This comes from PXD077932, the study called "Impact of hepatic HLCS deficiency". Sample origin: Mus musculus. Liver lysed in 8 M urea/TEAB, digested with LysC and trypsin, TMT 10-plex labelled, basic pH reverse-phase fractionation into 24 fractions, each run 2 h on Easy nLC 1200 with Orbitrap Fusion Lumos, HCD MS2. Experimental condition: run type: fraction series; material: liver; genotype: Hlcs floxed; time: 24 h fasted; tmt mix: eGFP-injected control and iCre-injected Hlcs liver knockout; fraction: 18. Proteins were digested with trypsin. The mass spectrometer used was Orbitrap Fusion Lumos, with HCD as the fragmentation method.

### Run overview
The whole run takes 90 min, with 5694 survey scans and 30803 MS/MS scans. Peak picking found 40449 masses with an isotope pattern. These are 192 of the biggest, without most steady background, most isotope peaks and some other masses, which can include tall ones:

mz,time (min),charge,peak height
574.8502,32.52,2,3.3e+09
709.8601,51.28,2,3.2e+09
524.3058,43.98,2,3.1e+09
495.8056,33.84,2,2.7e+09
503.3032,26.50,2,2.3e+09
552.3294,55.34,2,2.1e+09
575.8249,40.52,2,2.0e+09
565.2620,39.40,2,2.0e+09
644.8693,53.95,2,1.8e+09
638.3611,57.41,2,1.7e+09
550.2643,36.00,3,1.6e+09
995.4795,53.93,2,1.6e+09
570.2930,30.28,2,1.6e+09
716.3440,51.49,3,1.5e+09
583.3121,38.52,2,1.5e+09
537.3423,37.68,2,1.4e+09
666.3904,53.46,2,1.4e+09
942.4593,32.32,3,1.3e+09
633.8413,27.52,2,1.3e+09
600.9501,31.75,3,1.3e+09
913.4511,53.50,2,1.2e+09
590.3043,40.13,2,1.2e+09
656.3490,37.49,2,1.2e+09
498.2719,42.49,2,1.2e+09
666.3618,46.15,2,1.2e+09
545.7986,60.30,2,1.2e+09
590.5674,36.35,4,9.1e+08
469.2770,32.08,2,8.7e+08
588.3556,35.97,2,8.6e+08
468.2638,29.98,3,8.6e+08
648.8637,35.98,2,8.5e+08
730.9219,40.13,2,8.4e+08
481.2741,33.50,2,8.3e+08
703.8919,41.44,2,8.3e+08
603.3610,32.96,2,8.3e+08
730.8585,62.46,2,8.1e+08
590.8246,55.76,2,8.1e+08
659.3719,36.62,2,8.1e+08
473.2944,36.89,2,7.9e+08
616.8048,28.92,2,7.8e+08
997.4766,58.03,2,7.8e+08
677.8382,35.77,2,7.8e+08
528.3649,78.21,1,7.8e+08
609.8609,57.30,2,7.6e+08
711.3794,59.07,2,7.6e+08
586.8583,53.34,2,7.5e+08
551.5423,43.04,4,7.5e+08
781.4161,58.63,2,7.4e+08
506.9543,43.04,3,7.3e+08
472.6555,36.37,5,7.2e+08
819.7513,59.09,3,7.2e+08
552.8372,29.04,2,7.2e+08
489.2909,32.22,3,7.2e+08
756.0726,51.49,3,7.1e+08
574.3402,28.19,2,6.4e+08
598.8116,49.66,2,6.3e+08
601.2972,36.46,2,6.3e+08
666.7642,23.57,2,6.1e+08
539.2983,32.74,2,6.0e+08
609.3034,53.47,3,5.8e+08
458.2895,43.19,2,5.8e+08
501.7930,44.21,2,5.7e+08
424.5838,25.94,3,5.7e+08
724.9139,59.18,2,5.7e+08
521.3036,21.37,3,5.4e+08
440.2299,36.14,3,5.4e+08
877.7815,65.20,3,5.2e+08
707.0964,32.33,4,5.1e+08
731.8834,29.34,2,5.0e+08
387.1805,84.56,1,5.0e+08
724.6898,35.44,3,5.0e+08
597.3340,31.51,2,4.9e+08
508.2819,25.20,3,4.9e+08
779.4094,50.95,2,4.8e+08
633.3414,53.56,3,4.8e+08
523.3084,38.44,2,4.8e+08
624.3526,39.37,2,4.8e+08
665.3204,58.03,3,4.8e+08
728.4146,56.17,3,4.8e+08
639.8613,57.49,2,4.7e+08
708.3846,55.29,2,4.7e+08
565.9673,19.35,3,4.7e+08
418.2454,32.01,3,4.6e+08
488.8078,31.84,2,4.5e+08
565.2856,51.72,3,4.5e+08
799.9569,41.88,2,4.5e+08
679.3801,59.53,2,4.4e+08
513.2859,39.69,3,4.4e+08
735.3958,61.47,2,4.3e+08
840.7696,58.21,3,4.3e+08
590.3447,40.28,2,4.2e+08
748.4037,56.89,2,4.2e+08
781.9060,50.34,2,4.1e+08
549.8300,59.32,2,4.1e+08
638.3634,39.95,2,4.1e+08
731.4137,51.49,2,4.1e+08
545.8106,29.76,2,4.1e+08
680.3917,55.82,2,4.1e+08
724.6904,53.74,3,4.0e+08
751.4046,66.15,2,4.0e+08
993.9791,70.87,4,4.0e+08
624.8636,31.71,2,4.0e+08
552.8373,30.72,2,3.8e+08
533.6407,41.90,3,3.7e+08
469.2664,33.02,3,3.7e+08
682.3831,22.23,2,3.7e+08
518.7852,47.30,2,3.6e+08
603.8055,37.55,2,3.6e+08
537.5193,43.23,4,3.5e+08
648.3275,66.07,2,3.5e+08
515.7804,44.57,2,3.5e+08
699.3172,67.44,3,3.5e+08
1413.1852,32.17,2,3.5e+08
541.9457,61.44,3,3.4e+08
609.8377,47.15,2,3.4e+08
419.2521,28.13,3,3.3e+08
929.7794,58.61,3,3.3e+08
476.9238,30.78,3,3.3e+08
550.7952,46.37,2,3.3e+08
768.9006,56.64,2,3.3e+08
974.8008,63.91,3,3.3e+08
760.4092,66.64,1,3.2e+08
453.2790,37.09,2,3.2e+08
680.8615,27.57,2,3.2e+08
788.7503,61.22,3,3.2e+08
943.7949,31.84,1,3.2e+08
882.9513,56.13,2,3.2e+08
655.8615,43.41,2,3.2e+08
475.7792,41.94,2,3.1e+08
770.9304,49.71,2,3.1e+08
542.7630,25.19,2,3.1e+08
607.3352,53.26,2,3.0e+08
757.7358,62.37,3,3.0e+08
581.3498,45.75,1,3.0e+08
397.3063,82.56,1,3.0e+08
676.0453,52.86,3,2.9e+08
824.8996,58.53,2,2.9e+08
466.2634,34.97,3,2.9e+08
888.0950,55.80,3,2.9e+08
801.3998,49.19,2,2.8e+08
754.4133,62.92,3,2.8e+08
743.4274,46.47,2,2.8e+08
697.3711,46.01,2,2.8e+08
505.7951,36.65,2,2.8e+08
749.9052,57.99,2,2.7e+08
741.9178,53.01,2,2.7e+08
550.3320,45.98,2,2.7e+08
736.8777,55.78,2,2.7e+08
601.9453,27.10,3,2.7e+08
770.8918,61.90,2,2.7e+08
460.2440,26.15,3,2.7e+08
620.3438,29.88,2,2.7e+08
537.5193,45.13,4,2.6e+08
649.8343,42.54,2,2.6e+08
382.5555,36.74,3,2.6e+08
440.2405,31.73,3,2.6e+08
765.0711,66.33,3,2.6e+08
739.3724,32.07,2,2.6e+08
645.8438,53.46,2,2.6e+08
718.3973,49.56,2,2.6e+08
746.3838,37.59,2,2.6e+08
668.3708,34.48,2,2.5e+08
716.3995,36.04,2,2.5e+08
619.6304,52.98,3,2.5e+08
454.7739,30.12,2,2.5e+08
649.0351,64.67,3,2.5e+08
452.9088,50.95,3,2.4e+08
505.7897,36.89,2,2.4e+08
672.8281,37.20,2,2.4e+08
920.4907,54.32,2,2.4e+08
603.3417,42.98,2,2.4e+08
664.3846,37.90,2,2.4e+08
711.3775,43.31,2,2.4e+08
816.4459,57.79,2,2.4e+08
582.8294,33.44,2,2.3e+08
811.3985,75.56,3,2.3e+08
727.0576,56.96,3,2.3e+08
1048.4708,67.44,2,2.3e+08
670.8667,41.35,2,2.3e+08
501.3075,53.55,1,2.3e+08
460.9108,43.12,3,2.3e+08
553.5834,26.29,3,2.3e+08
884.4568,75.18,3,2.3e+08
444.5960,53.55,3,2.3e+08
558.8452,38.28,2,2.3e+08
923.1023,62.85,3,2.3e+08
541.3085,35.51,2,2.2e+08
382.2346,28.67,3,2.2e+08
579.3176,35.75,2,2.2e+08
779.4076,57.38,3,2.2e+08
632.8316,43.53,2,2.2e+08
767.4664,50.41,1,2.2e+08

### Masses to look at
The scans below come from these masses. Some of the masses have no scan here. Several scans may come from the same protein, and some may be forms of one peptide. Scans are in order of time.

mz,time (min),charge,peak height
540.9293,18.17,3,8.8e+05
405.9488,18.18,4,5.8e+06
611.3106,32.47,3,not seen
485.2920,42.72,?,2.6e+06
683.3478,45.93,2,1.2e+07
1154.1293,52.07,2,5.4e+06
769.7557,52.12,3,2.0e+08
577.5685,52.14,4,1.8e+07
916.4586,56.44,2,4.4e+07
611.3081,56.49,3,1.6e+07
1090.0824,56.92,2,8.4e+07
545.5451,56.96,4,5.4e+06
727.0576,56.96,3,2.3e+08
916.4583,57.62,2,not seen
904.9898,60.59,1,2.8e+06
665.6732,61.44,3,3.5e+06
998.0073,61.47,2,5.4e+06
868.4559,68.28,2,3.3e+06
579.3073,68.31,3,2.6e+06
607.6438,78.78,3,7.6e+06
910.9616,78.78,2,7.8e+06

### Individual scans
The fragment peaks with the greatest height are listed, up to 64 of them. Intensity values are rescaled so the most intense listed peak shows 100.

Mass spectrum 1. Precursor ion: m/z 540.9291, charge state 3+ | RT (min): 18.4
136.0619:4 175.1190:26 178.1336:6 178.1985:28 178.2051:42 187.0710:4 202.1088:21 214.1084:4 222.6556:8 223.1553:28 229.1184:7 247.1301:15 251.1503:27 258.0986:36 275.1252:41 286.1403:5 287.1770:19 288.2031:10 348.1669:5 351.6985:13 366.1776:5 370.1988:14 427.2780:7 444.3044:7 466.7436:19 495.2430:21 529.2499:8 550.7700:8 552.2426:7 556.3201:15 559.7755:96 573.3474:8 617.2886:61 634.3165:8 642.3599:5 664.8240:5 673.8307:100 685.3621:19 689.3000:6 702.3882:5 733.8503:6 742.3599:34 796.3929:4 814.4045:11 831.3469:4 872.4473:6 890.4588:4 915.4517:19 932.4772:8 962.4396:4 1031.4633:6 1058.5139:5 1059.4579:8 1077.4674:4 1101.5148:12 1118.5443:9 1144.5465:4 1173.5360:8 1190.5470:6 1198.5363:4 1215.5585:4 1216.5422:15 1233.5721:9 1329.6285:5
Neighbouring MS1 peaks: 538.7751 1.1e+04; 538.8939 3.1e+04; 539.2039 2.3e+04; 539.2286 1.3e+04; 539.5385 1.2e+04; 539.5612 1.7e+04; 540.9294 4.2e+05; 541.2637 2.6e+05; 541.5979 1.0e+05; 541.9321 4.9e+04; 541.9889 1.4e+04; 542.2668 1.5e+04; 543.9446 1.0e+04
Top hit: HHLDGETEEERIR (99%)
Matched peaks:
175.12	y1
187.07	int. GE
222.66	y3 2+
223.16	int. HL-CO
229.12	int. LD
247.13	a2
251.15	int. HL
275.13	b2
286.14	int. LDG
287.18	y4 2+
288.20	y2
351.70	y5 2+
366.18	int. HLD
370.20	b3-H2O
427.28	y3-NH3
444.30	y3
466.74	y7 2+
495.24	y12 3+
550.77	y9-H2O 2+
556.32	y4-NH3
559.78	y9 2+
573.35	y4
617.29	y10 2+
664.82	y11-H2O 2+
673.83	y11 2+
685.36	y5-NH3
689.30	b6
702.39	y5
733.85	y12-NH3 2+
742.36	y12 2+
814.40	y6-NH3
915.45	y7-NH3
932.48	y7
1101.51	y9-NH3
1118.54	y9
1215.56	y10-H2O
1216.54	y10-NH3
1233.57	y10
1329.63	y11-NH3

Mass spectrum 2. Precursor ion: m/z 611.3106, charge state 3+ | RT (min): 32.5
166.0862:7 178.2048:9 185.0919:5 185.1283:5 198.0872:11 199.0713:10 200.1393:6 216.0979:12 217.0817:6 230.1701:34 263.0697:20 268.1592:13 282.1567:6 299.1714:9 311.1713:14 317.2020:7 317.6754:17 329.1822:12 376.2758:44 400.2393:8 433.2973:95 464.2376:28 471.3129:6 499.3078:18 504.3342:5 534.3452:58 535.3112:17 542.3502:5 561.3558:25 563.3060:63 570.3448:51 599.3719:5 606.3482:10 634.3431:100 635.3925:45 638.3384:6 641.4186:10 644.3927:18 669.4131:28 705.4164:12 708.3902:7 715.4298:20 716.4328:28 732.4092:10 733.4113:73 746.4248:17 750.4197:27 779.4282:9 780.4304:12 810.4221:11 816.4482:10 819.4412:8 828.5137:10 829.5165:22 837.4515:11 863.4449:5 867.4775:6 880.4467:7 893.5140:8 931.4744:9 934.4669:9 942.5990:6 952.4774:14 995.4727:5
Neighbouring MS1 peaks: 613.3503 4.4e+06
Top hit: [TMT6plex]-SM[Oxidation]VAVM[Oxidation]DSDTTGK[TMT6plex] (99%)
Matched peaks:
199.07	int. DT-H2O
217.08	int. DT
230.17	whole tag
263.07	int. M[Oxidation]D
317.20	b1
376.28	y1
400.24	b2-CH4SO
433.30	y2
464.24	b2
499.31	b3-CH4SO
534.35	y3
535.31	a3
563.31	b3
570.34	b4-CH4SO
606.35	a4
634.34	b4
635.39	y4
669.41	b5-CH4SO
705.42	a5
732.41	y5-H2O
733.41	b5
750.42	y5
816.45	b6-CH4SO
819.44	y6-H2O
837.45	y6
880.45	b6
931.47	b7-CH4SO
934.47	y7-H2O
952.48	y7
995.47	b7

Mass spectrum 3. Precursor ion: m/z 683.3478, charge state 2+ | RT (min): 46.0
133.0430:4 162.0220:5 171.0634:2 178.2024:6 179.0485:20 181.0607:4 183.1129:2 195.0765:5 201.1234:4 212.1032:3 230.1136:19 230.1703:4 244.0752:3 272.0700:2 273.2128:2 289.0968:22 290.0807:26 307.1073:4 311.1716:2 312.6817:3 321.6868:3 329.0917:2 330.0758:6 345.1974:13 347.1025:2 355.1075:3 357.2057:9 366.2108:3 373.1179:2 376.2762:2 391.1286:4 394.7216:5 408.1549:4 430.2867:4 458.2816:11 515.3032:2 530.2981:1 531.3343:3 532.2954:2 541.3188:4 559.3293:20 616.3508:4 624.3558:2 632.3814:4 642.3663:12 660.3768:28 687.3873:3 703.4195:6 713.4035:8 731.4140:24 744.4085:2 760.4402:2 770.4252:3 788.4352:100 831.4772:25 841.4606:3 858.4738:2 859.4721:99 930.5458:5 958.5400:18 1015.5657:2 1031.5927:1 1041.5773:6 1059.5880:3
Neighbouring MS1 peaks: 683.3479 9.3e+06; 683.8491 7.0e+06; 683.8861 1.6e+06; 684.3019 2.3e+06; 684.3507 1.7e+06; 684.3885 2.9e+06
Top hit: [TMT6plex]-DLTTAGAVTQC[Carbamidomethyl] (99%)
Matched peaks:
133.04	Imm-C(cam)
179.05	y1
183.11	int. VT-H2O
201.12	int. VT
212.10	int. TQ-H2O
230.11	int. TQ
230.17	whole tag
289.10	y2-H2O
290.08	y2-NH3
307.11	y2
345.20	b1
391.13	y3-NH3
408.15	y3
430.29	a2
458.28	b2
531.33	a3
541.32	b3-H2O
559.33	b3
632.38	a4
642.37	b4-H2O
660.38	b4
703.42	a5
713.40	b5-H2O
731.41	b5
760.44	a6
770.43	b6-H2O
788.44	b6
831.48	a7
841.46	b7-H2O
859.47	b7
930.55	a8
958.54	b8
1031.59	a9
1041.58	b9-H2O
1059.59	b9

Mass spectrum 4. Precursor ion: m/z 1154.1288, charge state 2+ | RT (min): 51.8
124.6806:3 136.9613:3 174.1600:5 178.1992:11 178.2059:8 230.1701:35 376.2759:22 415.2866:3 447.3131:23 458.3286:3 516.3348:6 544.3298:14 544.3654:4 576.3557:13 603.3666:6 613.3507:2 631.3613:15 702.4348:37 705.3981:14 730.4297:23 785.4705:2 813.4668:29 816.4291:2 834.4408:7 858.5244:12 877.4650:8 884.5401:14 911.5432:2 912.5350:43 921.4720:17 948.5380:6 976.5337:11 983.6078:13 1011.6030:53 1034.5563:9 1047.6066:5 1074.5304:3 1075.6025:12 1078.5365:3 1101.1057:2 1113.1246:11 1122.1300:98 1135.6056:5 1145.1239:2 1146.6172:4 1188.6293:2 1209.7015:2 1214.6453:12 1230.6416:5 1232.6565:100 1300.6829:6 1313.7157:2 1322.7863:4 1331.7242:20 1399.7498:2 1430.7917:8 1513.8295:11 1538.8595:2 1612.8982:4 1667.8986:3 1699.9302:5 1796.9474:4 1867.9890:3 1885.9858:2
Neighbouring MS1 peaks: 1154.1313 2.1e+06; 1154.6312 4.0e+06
Top hit: K[TMT6plex]GESVM[Oxidation]VVPTLSEEEAK[TMT6plex] (90%); alternatively [TMT6plex]-KGESVM[Oxidation]VVPTLSEEEAK[TMT6plex] (5%)
Matched peaks for the first candidate:
230.17	whole tag
376.28	y1
415.29	b2
447.31	y2
516.33	a3
544.33	b3
576.36	y3
603.37	a4
613.35	b4-H2O
631.36	b4
702.43	a5
705.40	y4
730.43	b5
813.47	b6-CH4SO
816.43	y5-H2O
834.44	y5
877.47	b6
912.54	b7-CH4SO
921.47	y6
948.54	a7
976.53	b7
1011.60	b8-CH4SO
1034.56	y7
1047.61	a8
1075.60	b8
1122.13	precursor-CH4SO 2+
1135.61	y8
1145.12	precursor-H2O 2+
1209.70	b10-CH4SO
1214.65	y9-H2O
1232.66	y9
1313.72	y10-H2O
1322.79	b11-CH4SO
1331.72	y10
1430.79	y11
1513.83	y12-CH4SO
1538.86	b13-CH4SO
1612.90	y13-CH4SO
1667.90	b14-CH4SO
1699.93	y14-CH4SO
1796.95	b15-CH4SO
1867.99	b16-CH4SO
1885.99	y16-CH4SO

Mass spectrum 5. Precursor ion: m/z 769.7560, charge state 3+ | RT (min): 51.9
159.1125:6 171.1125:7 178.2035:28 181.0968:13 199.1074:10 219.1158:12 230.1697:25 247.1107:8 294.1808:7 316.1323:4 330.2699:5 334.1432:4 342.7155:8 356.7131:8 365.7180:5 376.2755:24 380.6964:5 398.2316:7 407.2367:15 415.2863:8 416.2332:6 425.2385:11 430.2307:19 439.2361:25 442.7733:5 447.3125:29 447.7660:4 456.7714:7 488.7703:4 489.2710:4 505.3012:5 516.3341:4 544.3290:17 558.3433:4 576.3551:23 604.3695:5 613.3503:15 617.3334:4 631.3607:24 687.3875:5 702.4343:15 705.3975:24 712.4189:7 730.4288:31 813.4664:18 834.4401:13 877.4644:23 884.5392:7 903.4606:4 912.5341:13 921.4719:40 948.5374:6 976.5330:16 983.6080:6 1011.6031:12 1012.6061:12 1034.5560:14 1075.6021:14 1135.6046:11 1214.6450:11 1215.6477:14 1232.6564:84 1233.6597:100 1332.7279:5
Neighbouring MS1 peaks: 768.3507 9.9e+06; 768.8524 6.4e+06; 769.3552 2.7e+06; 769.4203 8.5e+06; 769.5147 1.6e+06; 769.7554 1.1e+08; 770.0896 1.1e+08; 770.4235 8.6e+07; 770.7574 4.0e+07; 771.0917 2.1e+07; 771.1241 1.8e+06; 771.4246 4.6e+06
Same neutral mass as scan 4, at another charge and at about the same time. The peaks in common include that scan's y2, y3, y4, y5, y6, y7, y8 and y9.
Top hit: K[TMT6plex]GESVM[Oxidation]VVPTLSEEEAK[TMT6plex] (95%)
Matched peaks:
171.11	int. PT-CO
181.10	int. PT-H2O
199.11	int. PT
219.12	int. VM[Oxidation]-CO
230.17	whole tag
247.11	int. VM[Oxidation]
316.13	int. SVM[Oxidation]-H2O
330.27	a1
334.14	int. SVM[Oxidation]
356.71	b5-H2O 2+
365.72	b5 2+
376.28	y1
415.29	b2
430.23	b6-H2O 2+
439.24	b6 2+
447.31	y2
488.77	b7 2+
489.27	b7 2+ M+1
516.33	a3
544.33	b3
558.34	y3-H2O
576.36	y3
613.35	b4-H2O
631.36	b4
687.39	y4-H2O
702.43	a5
705.40	y4
712.42	b5-H2O
730.43	b5
813.47	b6-CH4SO
834.44	y5
877.46	b6
903.46	y6-H2O
912.53	b7-CH4SO
921.47	y6
948.54	a7
976.53	b7
1011.60	b8-CH4SO
1012.61	b8-CH4SO M+1
1034.56	y7
1075.60	b8
1135.60	y8
1214.65	y9-H2O
1215.65	y9-H2O M+1
1232.66	y9
1233.66	y9 M+1

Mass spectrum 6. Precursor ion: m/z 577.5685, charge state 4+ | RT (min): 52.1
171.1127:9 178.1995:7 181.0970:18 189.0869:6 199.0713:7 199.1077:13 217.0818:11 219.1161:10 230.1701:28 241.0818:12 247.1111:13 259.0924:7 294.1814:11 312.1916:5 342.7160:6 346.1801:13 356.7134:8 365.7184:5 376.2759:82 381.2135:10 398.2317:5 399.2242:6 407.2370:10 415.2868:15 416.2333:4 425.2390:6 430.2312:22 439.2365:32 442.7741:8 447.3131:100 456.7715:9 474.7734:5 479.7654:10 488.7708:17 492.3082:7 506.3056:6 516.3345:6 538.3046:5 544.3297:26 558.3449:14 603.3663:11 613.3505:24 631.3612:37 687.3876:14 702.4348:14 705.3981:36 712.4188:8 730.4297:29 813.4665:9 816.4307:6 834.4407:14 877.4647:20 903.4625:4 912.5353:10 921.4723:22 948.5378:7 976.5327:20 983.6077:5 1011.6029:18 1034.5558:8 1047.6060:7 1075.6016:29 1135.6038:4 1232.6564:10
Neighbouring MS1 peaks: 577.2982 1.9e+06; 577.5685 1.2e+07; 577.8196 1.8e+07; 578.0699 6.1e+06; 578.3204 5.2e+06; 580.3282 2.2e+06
The same neutral mass as scan 5, in a different charge state and at about the same time. The peaks in common include that scan's y1, y2, y4, y5, y6, y7, y8 and y9.
Top hit: K[TMT6plex]GESVM[Oxidation]VVPTLSEEEAK[TMT6plex] (95%)
Matched peaks:
171.11	int. PT-CO
181.10	int. PT-H2O
189.09	int. ES-CO
199.07	int. ES-H2O
199.11	int. PT
217.08	int. ES
219.12	int. VM[Oxidation]-CO
230.17	whole tag
241.08	int. EE-H2O
247.11	int. VM[Oxidation]
259.09	int. EE
294.18	int. PTL-H2O
312.19	int. PTL
346.18	int. VM[Oxidation]V
356.71	b5-H2O 2+
365.72	b5 2+
376.28	y1
399.22	int. PTLS
415.29	b2
430.23	b6-H2O 2+
439.24	b6 2+
447.31	y2
479.77	b7-H2O 2+
488.77	b7 2+
516.33	a3
538.30	b8 2+
544.33	b3
558.34	y3-H2O
603.37	a4
613.35	b4-H2O
631.36	b4
687.39	y4-H2O
702.43	a5
705.40	y4
712.42	b5-H2O
730.43	b5
813.47	b6-CH4SO
816.43	y5-H2O
834.44	y5
877.46	b6
903.46	y6-H2O
912.54	b7-CH4SO
921.47	y6
948.54	a7
976.53	b7
1011.60	b8-CH4SO
1034.56	y7
1047.61	a8
1075.60	b8
1135.60	y8
1232.66	y9

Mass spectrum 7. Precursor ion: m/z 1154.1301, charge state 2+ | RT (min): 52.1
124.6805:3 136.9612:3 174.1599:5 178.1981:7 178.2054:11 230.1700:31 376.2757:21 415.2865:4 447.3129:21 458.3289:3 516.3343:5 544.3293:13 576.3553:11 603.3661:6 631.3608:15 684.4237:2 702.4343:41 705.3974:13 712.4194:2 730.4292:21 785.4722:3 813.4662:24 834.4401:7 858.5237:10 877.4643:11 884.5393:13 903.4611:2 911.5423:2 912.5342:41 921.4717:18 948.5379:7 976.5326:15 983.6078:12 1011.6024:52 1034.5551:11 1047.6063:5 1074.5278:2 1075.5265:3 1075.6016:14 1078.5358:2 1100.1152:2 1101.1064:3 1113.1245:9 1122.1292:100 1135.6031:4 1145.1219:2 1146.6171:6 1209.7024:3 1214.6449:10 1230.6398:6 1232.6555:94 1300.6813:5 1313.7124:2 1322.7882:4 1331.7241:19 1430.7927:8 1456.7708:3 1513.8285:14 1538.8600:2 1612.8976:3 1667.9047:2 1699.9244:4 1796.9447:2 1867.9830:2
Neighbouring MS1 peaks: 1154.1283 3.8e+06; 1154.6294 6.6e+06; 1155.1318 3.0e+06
Same neutral mass as scan 5, at another charge and at about the same time. Shared peaks include scan 5's y2, y3, y4, y5, y6, y7, y8 and y9.
Top hit: K[TMT6plex]GESVM[Oxidation]VVPTLSEEEAK[TMT6plex] (95%)
Matched peaks:
230.17	whole tag
376.28	y1
415.29	b2
447.31	y2
516.33	a3
544.33	b3
576.36	y3
603.37	a4
631.36	b4
702.43	a5
705.40	y4
712.42	b5-H2O
730.43	b5
813.47	b6-CH4SO
834.44	y5
877.46	b6
903.46	y6-H2O
912.53	b7-CH4SO
921.47	y6
948.54	a7
976.53	b7
1011.60	b8-CH4SO
1034.56	y7
1047.61	a8
1075.60	b8
1122.13	precursor-CH4SO 2+
1135.60	y8
1145.12	precursor-H2O 2+
1209.70	b10-CH4SO
1214.64	y9-H2O
1232.66	y9
1313.71	y10-H2O
1322.79	b11-CH4SO
1331.72	y10
1430.79	y11
1513.83	y12-CH4SO
1538.86	b13-CH4SO
1612.90	y13-CH4SO
1667.90	b14-CH4SO
1699.92	y14-CH4SO
1796.94	b15-CH4SO
1867.98	b16-CH4SO

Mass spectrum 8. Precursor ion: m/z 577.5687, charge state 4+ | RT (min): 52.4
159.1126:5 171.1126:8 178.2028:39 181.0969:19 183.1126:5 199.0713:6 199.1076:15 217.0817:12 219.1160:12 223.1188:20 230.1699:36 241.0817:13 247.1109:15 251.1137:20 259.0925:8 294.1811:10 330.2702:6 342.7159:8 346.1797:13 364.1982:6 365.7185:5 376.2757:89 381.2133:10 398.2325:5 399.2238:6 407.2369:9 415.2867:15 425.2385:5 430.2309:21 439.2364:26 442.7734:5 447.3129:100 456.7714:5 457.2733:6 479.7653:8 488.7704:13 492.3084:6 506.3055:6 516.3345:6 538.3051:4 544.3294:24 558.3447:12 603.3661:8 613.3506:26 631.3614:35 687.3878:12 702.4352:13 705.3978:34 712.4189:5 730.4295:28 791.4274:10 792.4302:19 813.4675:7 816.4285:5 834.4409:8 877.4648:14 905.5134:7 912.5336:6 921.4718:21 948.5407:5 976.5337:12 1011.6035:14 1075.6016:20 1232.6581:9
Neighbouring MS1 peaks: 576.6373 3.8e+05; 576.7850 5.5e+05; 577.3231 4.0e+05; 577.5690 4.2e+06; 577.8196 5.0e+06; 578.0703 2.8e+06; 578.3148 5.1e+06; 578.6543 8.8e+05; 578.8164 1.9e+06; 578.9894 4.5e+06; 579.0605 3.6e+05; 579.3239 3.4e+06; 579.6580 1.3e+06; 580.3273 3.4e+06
Same neutral mass as scan 7, in a different charge state and at about the same time. The peaks in common include scan 7's b7, b8, y1, y2, y4, y5, y6 and y9.
Top hit: K[TMT6plex]GESVM[Oxidation]VVPTLSEEEAK[TMT6plex] (98%)
Matched peaks:
171.11	int. PT-CO
181.10	int. PT-H2O
199.07	int. ES-H2O
199.11	int. PT
217.08	int. ES
219.12	int. VM[Oxidation]-CO
230.17	whole tag
241.08	int. EE-H2O
247.11	int. VM[Oxidation]
259.09	int. EE
330.27	a1
346.18	int. VM[Oxidation]V
365.72	b5 2+
376.28	y1
399.22	int. PTLS
415.29	b2
430.23	b6-H2O 2+
439.24	b6 2+
447.31	y2
479.77	b7-H2O 2+
488.77	b7 2+
516.33	a3
538.31	b8 2+
544.33	b3
558.34	y3-H2O
603.37	a4
613.35	b4-H2O
631.36	b4
687.39	y4-H2O
702.44	a5
705.40	y4
712.42	b5-H2O
730.43	b5
813.47	b6-CH4SO
816.43	y5-H2O
834.44	y5
877.46	b6
912.53	b7-CH4SO
921.47	y6
948.54	a7
976.53	b7
1011.60	b8-CH4SO
1075.60	b8
1232.66	y9

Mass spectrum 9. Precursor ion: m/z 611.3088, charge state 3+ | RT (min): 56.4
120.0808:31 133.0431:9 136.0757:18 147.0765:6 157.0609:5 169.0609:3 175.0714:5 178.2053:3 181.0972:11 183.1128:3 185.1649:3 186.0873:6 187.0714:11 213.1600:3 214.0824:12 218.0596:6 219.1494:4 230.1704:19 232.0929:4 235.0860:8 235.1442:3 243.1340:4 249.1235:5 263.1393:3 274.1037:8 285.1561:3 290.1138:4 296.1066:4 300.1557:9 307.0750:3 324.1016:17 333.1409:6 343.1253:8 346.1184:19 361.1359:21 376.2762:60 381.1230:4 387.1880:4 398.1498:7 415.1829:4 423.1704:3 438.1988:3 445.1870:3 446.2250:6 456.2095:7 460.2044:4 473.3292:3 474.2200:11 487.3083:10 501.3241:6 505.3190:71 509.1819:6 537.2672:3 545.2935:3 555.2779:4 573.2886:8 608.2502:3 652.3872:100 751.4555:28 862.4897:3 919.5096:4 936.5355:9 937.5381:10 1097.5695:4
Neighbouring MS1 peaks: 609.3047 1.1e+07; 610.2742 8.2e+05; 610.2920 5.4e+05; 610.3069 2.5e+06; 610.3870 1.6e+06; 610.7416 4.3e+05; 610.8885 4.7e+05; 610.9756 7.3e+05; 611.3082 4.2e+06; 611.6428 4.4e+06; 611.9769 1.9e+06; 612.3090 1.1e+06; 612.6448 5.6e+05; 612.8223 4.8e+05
Top hit: SSGEIVYC[Carbamidomethyl]GQVFEK[TMT6plex] (99%)
Matched peaks:
120.08	Imm-F
133.04	Imm-C(cam)
136.08	Imm-Y
147.08	a2
157.06	b2-H2O
169.06	int. GE-H2O
175.07	b2
185.16	int. IV-CO
186.09	int. GQ
187.07	int. GE
213.16	int. IV
214.08	b3-H2O
218.06	int. C[Carbamidomethyl]G
230.17	whole tag
232.09	b3
235.14	int. VY-CO
243.13	int. EI
263.14	int. VY
274.10	int. SGE
285.16	int. GQV
296.11	int. YC[Carbamidomethyl]-CO
300.16	int. GEI
324.10	int. YC[Carbamidomethyl]
333.14	a4
343.13	b4-H2O
346.12	int. C[Carbamidomethyl]GQ
361.14	b4
376.28	y1
381.12	int. YC[Carbamidomethyl]G
387.19	int. SGEI
423.17	int. VYC[Carbamidomethyl]
445.19	int. C[Carbamidomethyl]GQV
446.23	a5
456.21	b5-H2O
474.22	b5
487.31	y2-H2O
505.32	y2
509.18	int. YC[Carbamidomethyl]GQ
545.29	a6
555.28	b6-H2O
573.29	b6
652.39	y3
751.46	y4
862.49	y5-NH3
919.51	y6-NH3
936.54	y6
937.54	y6 M+1

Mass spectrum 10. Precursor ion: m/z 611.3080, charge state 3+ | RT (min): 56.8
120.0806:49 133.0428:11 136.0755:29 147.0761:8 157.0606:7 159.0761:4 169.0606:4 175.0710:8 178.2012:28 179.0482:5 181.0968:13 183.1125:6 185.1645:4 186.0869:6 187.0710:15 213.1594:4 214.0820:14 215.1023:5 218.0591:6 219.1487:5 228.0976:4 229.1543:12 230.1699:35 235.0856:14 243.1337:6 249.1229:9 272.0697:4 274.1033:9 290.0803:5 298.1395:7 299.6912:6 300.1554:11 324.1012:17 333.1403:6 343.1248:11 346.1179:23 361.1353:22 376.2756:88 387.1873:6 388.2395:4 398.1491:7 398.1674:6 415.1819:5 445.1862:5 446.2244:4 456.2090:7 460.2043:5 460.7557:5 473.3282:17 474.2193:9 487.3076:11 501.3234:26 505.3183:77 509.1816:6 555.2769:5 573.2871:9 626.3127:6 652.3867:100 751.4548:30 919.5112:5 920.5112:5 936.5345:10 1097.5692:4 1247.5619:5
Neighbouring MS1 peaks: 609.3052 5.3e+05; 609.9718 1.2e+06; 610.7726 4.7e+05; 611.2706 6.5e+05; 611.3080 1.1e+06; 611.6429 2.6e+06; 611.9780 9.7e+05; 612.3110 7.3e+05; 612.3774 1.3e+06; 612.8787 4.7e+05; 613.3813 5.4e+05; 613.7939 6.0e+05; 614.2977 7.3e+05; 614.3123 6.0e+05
The same precursor as scan 9 and at about the same time. Shared peaks include scan 9's b4, b5, b6, y1, y2, y3, y4 and y6.
Top hit: SSGEIVYC[Carbamidomethyl]GQVFEK[TMT6plex] (99%)
Matched peaks:
120.08	Imm-F
133.04	Imm-C(cam)
136.08	Imm-Y
147.08	a2
157.06	b2-H2O
159.08	int. GE-CO
169.06	int. GE-H2O
175.07	b2
185.16	int. IV-CO
186.09	int. GQ
187.07	int. GE
213.16	int. IV
214.08	b3-H2O
218.06	int. C[Carbamidomethyl]G
230.17	whole tag
243.13	int. EI
274.10	int. SGE
300.16	int. GEI
324.10	int. YC[Carbamidomethyl]
333.14	a4
343.12	b4-H2O
346.12	int. C[Carbamidomethyl]GQ
361.14	b4
376.28	y1
387.19	int. SGEI
445.19	int. C[Carbamidomethyl]GQV
446.22	a5
456.21	b5-H2O
474.22	b5
487.31	y2-H2O
505.32	y2
509.18	int. YC[Carbamidomethyl]GQ
555.28	b6-H2O
573.29	b6
652.39	y3
751.45	y4
919.51	y6-NH3
920.51	y6-NH3 M+1
936.53	y6

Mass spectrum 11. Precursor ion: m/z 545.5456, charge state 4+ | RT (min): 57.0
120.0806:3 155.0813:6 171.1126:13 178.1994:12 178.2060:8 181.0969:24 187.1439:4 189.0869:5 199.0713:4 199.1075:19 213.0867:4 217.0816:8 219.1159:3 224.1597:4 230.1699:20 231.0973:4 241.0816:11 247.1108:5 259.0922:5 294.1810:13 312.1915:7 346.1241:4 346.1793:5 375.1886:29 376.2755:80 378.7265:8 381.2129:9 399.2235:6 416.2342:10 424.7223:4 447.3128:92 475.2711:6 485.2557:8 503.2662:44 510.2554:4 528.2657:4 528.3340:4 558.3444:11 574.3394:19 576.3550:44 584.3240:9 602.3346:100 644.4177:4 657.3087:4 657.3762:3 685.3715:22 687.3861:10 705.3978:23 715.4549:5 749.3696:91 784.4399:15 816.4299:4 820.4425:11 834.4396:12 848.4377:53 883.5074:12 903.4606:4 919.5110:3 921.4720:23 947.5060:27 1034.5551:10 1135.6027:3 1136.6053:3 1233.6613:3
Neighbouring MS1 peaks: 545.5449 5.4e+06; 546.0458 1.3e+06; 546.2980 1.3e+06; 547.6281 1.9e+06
Compared with scan 4, the neutral mass is about 128.09 Da lighter. The peaks in common include that scan's y1, y2, y3, y4, y5, y6, y7 and y8. Moved by the same mass: scan 4's b3 to 416.23 (b2 here), b4 to 503.27 (b3 here), b5 to 602.33 (b4 here), b6 to 749.37 (b5 here), b7 to 848.44 (b6 here).
Top hit: [TMT6plex]-GESVM[Oxidation]VVPTLSEEEAK[TMT6plex] (99%)
Matched peaks:
171.11	int. PT-CO
181.10	int. PT-H2O
189.09	int. ES-CO
199.07	int. ES-H2O
199.11	int. PT
217.08	int. ES
219.12	int. VM[Oxidation]-CO
224.16	y2 2+
230.17	whole tag
231.10	int. EE-CO
241.08	int. EE-H2O
247.11	int. VM[Oxidation]
259.09	int. EE
294.18	int. PTL-H2O
312.19	int. PTL
346.12	int. SEE
346.18	int. VM[Oxidation]V
376.28	y1
399.22	int. PTLS
416.23	b2
447.31	y2
475.27	a3
485.26	b3-H2O
503.27	b3
528.27	int. PTLSE
558.34	y3-H2O
574.34	a4
576.36	y3
584.32	b4-H2O
602.33	b4
657.31	int. PTLSEE
685.37	b5-CH4SO
687.39	y4-H2O
705.40	y4
749.37	b5
784.44	b6-CH4SO
816.43	y5-H2O
820.44	a6
834.44	y5
848.44	b6
883.51	b7-CH4SO
903.46	y6-H2O
919.51	a7
921.47	y6
947.51	b7
1034.56	y7
1135.60	y8
1136.61	y8 M+1

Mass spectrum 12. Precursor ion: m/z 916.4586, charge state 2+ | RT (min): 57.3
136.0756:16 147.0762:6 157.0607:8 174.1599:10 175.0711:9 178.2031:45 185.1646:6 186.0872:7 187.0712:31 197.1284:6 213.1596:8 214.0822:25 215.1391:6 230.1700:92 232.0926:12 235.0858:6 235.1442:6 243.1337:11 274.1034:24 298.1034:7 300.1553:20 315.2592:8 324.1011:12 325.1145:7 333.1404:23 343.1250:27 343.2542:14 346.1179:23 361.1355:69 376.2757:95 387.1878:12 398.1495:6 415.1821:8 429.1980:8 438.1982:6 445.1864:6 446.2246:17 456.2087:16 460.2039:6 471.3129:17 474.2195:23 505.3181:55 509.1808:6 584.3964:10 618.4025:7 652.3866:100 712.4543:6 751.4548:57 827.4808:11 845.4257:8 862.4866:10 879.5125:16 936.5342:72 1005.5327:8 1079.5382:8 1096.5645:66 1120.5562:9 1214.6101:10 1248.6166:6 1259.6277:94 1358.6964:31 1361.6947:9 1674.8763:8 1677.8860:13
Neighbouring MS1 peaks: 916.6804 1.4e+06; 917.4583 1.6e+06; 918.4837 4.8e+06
Same neutral mass as scan 10, at another charge. Recurring here: scan 10's b2, b4, b5, y1, y2, y3, y4 and y6.
Top hit: SSGEIVYC[Carbamidomethyl]GQVFEK[TMT6plex] (99%)
Matched peaks:
136.08	Imm-Y
147.08	a2
157.06	b2-H2O
175.07	b2
185.16	int. IV-CO
186.09	int. GQ
187.07	int. GE
213.16	int. IV
214.08	b3-H2O
215.14	int. EI-CO
230.17	whole tag
232.09	b3
243.13	int. EI
274.10	int. SGE
300.16	int. GEI
324.10	int. YC[Carbamidomethyl]
333.14	a4
343.13	b4-H2O
346.12	int. C[Carbamidomethyl]GQ
361.14	b4
376.28	y1
387.19	int. SGEI
445.19	int. C[Carbamidomethyl]GQV
446.22	a5
456.21	b5-H2O
474.22	b5
505.32	y2
509.18	int. YC[Carbamidomethyl]GQ
652.39	y3
751.45	y4
862.49	y5-NH3
879.51	y5
936.53	y6
1079.54	y7-NH3
1096.56	y7
1259.63	y8
1358.70	y9

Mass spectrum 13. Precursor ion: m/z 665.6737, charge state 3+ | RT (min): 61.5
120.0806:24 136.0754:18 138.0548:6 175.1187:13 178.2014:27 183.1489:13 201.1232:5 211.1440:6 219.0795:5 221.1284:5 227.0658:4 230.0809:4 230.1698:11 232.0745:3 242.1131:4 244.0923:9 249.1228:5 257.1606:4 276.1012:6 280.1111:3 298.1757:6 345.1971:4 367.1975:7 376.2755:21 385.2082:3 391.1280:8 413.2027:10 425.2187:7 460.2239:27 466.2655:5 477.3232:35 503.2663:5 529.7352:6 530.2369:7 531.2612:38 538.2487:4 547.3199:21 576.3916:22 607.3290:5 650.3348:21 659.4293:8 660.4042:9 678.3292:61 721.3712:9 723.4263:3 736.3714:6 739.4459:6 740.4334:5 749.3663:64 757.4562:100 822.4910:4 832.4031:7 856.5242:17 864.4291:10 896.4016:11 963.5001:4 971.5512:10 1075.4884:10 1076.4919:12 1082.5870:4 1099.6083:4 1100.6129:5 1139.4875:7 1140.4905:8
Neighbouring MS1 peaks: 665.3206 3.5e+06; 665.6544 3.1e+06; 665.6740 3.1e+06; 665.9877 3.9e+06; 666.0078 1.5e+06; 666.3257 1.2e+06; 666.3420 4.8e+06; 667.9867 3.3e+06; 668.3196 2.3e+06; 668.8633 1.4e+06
Top hit: [TMT6plex]-DDAFAM[Oxidation]QDVPLSSVVR (99%)
Matched peaks:
120.08	Imm-F
175.12	y1
183.15	int. PL-CO
201.12	int. LS
211.14	int. PL
219.08	int. AM[Oxidation]
230.17	whole tag
244.09	int. QD
257.16	y2-NH3
276.10	int. M[Oxidation]Q
298.18	int. PLS
345.20	b1
385.21	int. PLSS
391.13	int. M[Oxidation]QD
460.22	b2
503.27	a3
531.26	b3
547.32	y5
650.33	y12-H2O 2+
660.40	y6
678.33	b4
721.37	a5
739.45	y7-H2O
740.43	y7-NH3
749.37	b5
757.46	y7
832.40	b6-CH4SO
856.52	y8
896.40	b6
971.55	y9
1075.49	b8-CH4SO
1076.49	b8-CH4SO M+1
1082.59	y10-NH3
1099.61	y10
1139.49	b8
1140.49	b8 M+1

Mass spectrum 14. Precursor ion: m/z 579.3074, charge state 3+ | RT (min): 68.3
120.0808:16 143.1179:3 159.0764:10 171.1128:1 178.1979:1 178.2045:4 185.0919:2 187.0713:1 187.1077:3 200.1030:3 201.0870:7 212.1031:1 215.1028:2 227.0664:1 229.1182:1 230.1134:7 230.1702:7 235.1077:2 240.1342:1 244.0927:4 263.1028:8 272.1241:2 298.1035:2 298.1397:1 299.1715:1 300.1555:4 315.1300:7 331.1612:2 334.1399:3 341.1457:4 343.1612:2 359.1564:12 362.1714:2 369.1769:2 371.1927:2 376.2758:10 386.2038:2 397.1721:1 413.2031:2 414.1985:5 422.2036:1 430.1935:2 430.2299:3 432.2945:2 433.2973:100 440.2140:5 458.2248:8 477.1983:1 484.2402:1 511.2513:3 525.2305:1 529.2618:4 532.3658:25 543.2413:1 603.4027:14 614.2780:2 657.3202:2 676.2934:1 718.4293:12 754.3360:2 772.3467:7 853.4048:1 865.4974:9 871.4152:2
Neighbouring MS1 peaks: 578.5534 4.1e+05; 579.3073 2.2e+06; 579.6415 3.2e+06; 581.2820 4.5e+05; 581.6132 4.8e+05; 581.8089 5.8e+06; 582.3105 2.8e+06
Top hit: SAAEVAQDVFDAVGK[TMT6plex] (99%)
Matched peaks:
120.08	Imm-F
143.12	int. VA-CO
159.08	b2
171.11	int. VA
187.07	int. DA
187.11	int. DV-CO
200.10	int. AQ
201.09	int. AE
212.10	b3-H2O
215.10	int. DV
229.12	int. EV
230.11	b3
230.17	whole tag
235.11	int. FD-CO
244.09	int. QD
263.10	int. FD
272.12	int. AAE
299.17	int. VAQ
300.16	int. AEV
315.13	int. AQD
331.16	a4
334.14	int. FDA
341.15	b4-H2O
343.16	int. QDV
359.16	b4
362.17	int. DVF
371.19	int. AAEV
376.28	y1
414.20	int. VAQD
430.23	a5
433.30	y2
440.21	b5-H2O
458.22	b5
477.20	int. DVFD
511.25	b6-H2O
529.26	b6
532.37	y3
603.40	y4
657.32	b7
718.43	y5
754.34	b8-H2O
772.35	b8
853.40	b9-H2O
865.50	y6
871.42	b9

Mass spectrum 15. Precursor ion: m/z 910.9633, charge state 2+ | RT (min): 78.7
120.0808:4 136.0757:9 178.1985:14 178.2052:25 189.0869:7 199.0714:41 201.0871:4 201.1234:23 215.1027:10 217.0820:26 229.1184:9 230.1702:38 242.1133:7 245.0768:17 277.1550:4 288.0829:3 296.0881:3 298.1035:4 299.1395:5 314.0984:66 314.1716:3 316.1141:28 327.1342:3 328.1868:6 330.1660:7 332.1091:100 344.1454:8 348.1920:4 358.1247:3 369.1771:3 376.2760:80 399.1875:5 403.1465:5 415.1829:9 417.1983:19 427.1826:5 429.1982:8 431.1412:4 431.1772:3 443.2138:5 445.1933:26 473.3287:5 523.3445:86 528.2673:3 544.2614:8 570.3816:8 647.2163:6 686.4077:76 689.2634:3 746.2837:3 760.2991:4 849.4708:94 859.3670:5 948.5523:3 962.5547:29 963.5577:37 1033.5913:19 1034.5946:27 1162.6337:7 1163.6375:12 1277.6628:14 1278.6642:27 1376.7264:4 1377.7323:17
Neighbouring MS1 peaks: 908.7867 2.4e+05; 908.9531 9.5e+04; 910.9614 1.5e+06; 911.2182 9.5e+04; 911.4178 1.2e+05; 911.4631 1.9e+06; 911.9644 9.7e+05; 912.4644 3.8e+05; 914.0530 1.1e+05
Top hit: DTDIVDEAIYYFK[TMT6plex] (99%)
Matched peaks:
120.08	Imm-F
136.08	Imm-Y
189.09	a2
199.07	b2-H2O
201.09	int. EA
201.12	int. DI-CO
215.10	int. VD
217.08	b2
229.12	int. DI
230.17	whole tag
245.08	int. DE
277.16	int. IY
298.10	int. DEA-H2O
299.14	int. YY-CO
314.10	b3-H2O
314.17	int. EAI
316.11	int. DEA
327.13	int. YY
328.19	int. DIV
330.17	int. TDI
332.11	b3
344.15	int. VDE
348.19	int. AIY
376.28	y1
415.18	int. VDEA
417.20	a4
427.18	b4-H2O
429.20	int. DEAI
443.21	int. DIVD
445.19	b4
523.34	y2
544.26	b5
686.41	y3
849.47	y4
859.37	b8
962.55	y5
1033.59	y6
1162.63	y7
1277.66	y8
1376.73	y9

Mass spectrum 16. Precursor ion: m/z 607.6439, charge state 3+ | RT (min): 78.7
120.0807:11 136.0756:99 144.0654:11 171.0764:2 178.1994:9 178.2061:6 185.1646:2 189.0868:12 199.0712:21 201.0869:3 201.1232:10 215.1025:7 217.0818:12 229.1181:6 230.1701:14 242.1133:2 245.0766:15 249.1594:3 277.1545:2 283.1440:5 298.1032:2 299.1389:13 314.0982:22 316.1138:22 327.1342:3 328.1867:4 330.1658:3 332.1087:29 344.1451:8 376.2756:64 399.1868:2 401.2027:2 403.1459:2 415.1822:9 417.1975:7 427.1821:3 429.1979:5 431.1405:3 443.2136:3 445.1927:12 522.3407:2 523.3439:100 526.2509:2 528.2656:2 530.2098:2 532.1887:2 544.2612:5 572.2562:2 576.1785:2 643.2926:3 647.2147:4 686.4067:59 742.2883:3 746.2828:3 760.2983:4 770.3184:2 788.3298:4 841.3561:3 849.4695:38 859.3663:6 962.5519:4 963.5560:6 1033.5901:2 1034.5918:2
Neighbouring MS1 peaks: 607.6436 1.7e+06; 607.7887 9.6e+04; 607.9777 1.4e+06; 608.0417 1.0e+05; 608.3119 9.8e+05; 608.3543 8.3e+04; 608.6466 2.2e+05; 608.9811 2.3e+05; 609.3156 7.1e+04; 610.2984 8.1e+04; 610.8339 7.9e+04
The same neutral mass as scan 15, in a different charge state and at about the same time. Shared peaks include that scan's b5, b8, y1, y2, y3, y4, y5 and y6.
Top hit: DTDIVDEAIYYFK[TMT6plex] (99%)
Matched peaks:
120.08	Imm-F
136.08	Imm-Y
189.09	a2
199.07	b2-H2O
201.09	int. EA
201.12	int. DI-CO
215.10	int. VD
217.08	b2
229.12	int. DI
230.17	whole tag
245.08	int. DE
249.16	int. IY-CO
277.15	int. IY
298.10	int. DEA-H2O
299.14	int. YY-CO
314.10	b3-H2O
316.11	int. DEA
327.13	int. YY
328.19	int. DIV
330.17	int. TDI
332.11	b3
344.15	int. VDE
376.28	y1
415.18	int. VDEA
417.20	a4
427.18	b4-H2O
429.20	int. DEAI
443.21	int. DIVD
445.19	b4
523.34	y2
526.25	b5-H2O
544.26	b5
686.41	y3
770.32	b7-H2O
788.33	b7
841.36	b8-H2O
849.47	y4
859.37	b8
962.55	y5
1033.59	y6
1034.59	y6 M+1

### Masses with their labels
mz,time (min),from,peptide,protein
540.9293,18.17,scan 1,HHLDGETEEERIR,Gstm1
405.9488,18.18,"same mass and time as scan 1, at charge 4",HHLDGETEEERIR,Gstm1
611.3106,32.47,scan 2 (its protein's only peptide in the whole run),[TMT6plex]-SM[Oxidation]VAVM[Oxidation]DSDTTGK[TMT6plex],Capns1 (rests on one peptide)
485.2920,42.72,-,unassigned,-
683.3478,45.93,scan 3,[TMT6plex]-DLTTAGAVTQC[Carbamidomethyl],Rpl18a
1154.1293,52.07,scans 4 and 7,K[TMT6plex]GESVM[Oxidation]VVPTLSEEEAK[TMT6plex],Prdx6
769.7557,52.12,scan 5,K[TMT6plex]GESVM[Oxidation]VVPTLSEEEAK[TMT6plex],Prdx6
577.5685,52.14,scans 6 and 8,K[TMT6plex]GESVM[Oxidation]VVPTLSEEEAK[TMT6plex],Prdx6
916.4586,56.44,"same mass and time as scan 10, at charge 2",SSGEIVYC[Carbamidomethyl]GQVFEK[TMT6plex],Rpl18a
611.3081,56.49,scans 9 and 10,SSGEIVYC[Carbamidomethyl]GQVFEK[TMT6plex],Rpl18a
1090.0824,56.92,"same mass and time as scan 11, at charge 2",[TMT6plex]-GESVM[Oxidation]VVPTLSEEEAK[TMT6plex],Prdx6
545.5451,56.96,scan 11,[TMT6plex]-GESVM[Oxidation]VVPTLSEEEAK[TMT6plex],Prdx6
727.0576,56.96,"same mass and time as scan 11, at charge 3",[TMT6plex]-GESVM[Oxidation]VVPTLSEEEAK[TMT6plex],Prdx6
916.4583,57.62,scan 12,SSGEIVYC[Carbamidomethyl]GQVFEK[TMT6plex],Rpl18a
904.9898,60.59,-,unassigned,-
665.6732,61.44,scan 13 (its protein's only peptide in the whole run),[TMT6plex]-DDAFAM[Oxidation]QDVPLSSVVR,Mrpl11 (rests on one peptide)
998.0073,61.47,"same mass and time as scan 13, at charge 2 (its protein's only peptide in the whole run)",[TMT6plex]-DDAFAM[Oxidation]QDVPLSSVVR,Mrpl11 (rests on one peptide)
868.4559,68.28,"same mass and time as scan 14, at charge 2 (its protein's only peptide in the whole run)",SAAEVAQDVFDAVGK[TMT6plex],Dhrs7b (rests on one peptide)
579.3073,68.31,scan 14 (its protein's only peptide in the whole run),SAAEVAQDVFDAVGK[TMT6plex],Dhrs7b (rests on one peptide)
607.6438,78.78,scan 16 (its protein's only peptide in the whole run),DTDIVDEAIYYFK[TMT6plex],Arpc3 (rests on one peptide)
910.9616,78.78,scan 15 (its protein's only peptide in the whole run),DTDIVDEAIYYFK[TMT6plex],Arpc3 (rests on one peptide)

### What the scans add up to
- Scans 3, 9, 10 and 12: 2 peptides of Large ribosomal subunit protein eL20 (Rpl18a, P62717). These scans cover residues 57-70 and 99-109 of its 176 residues.
- Scans 4, 5, 6, 7, 8 and 11: 2 peptides of Peroxiredoxin-6 (Prdx6, O08709). These scans cover residues 183-199 of its 224 residues.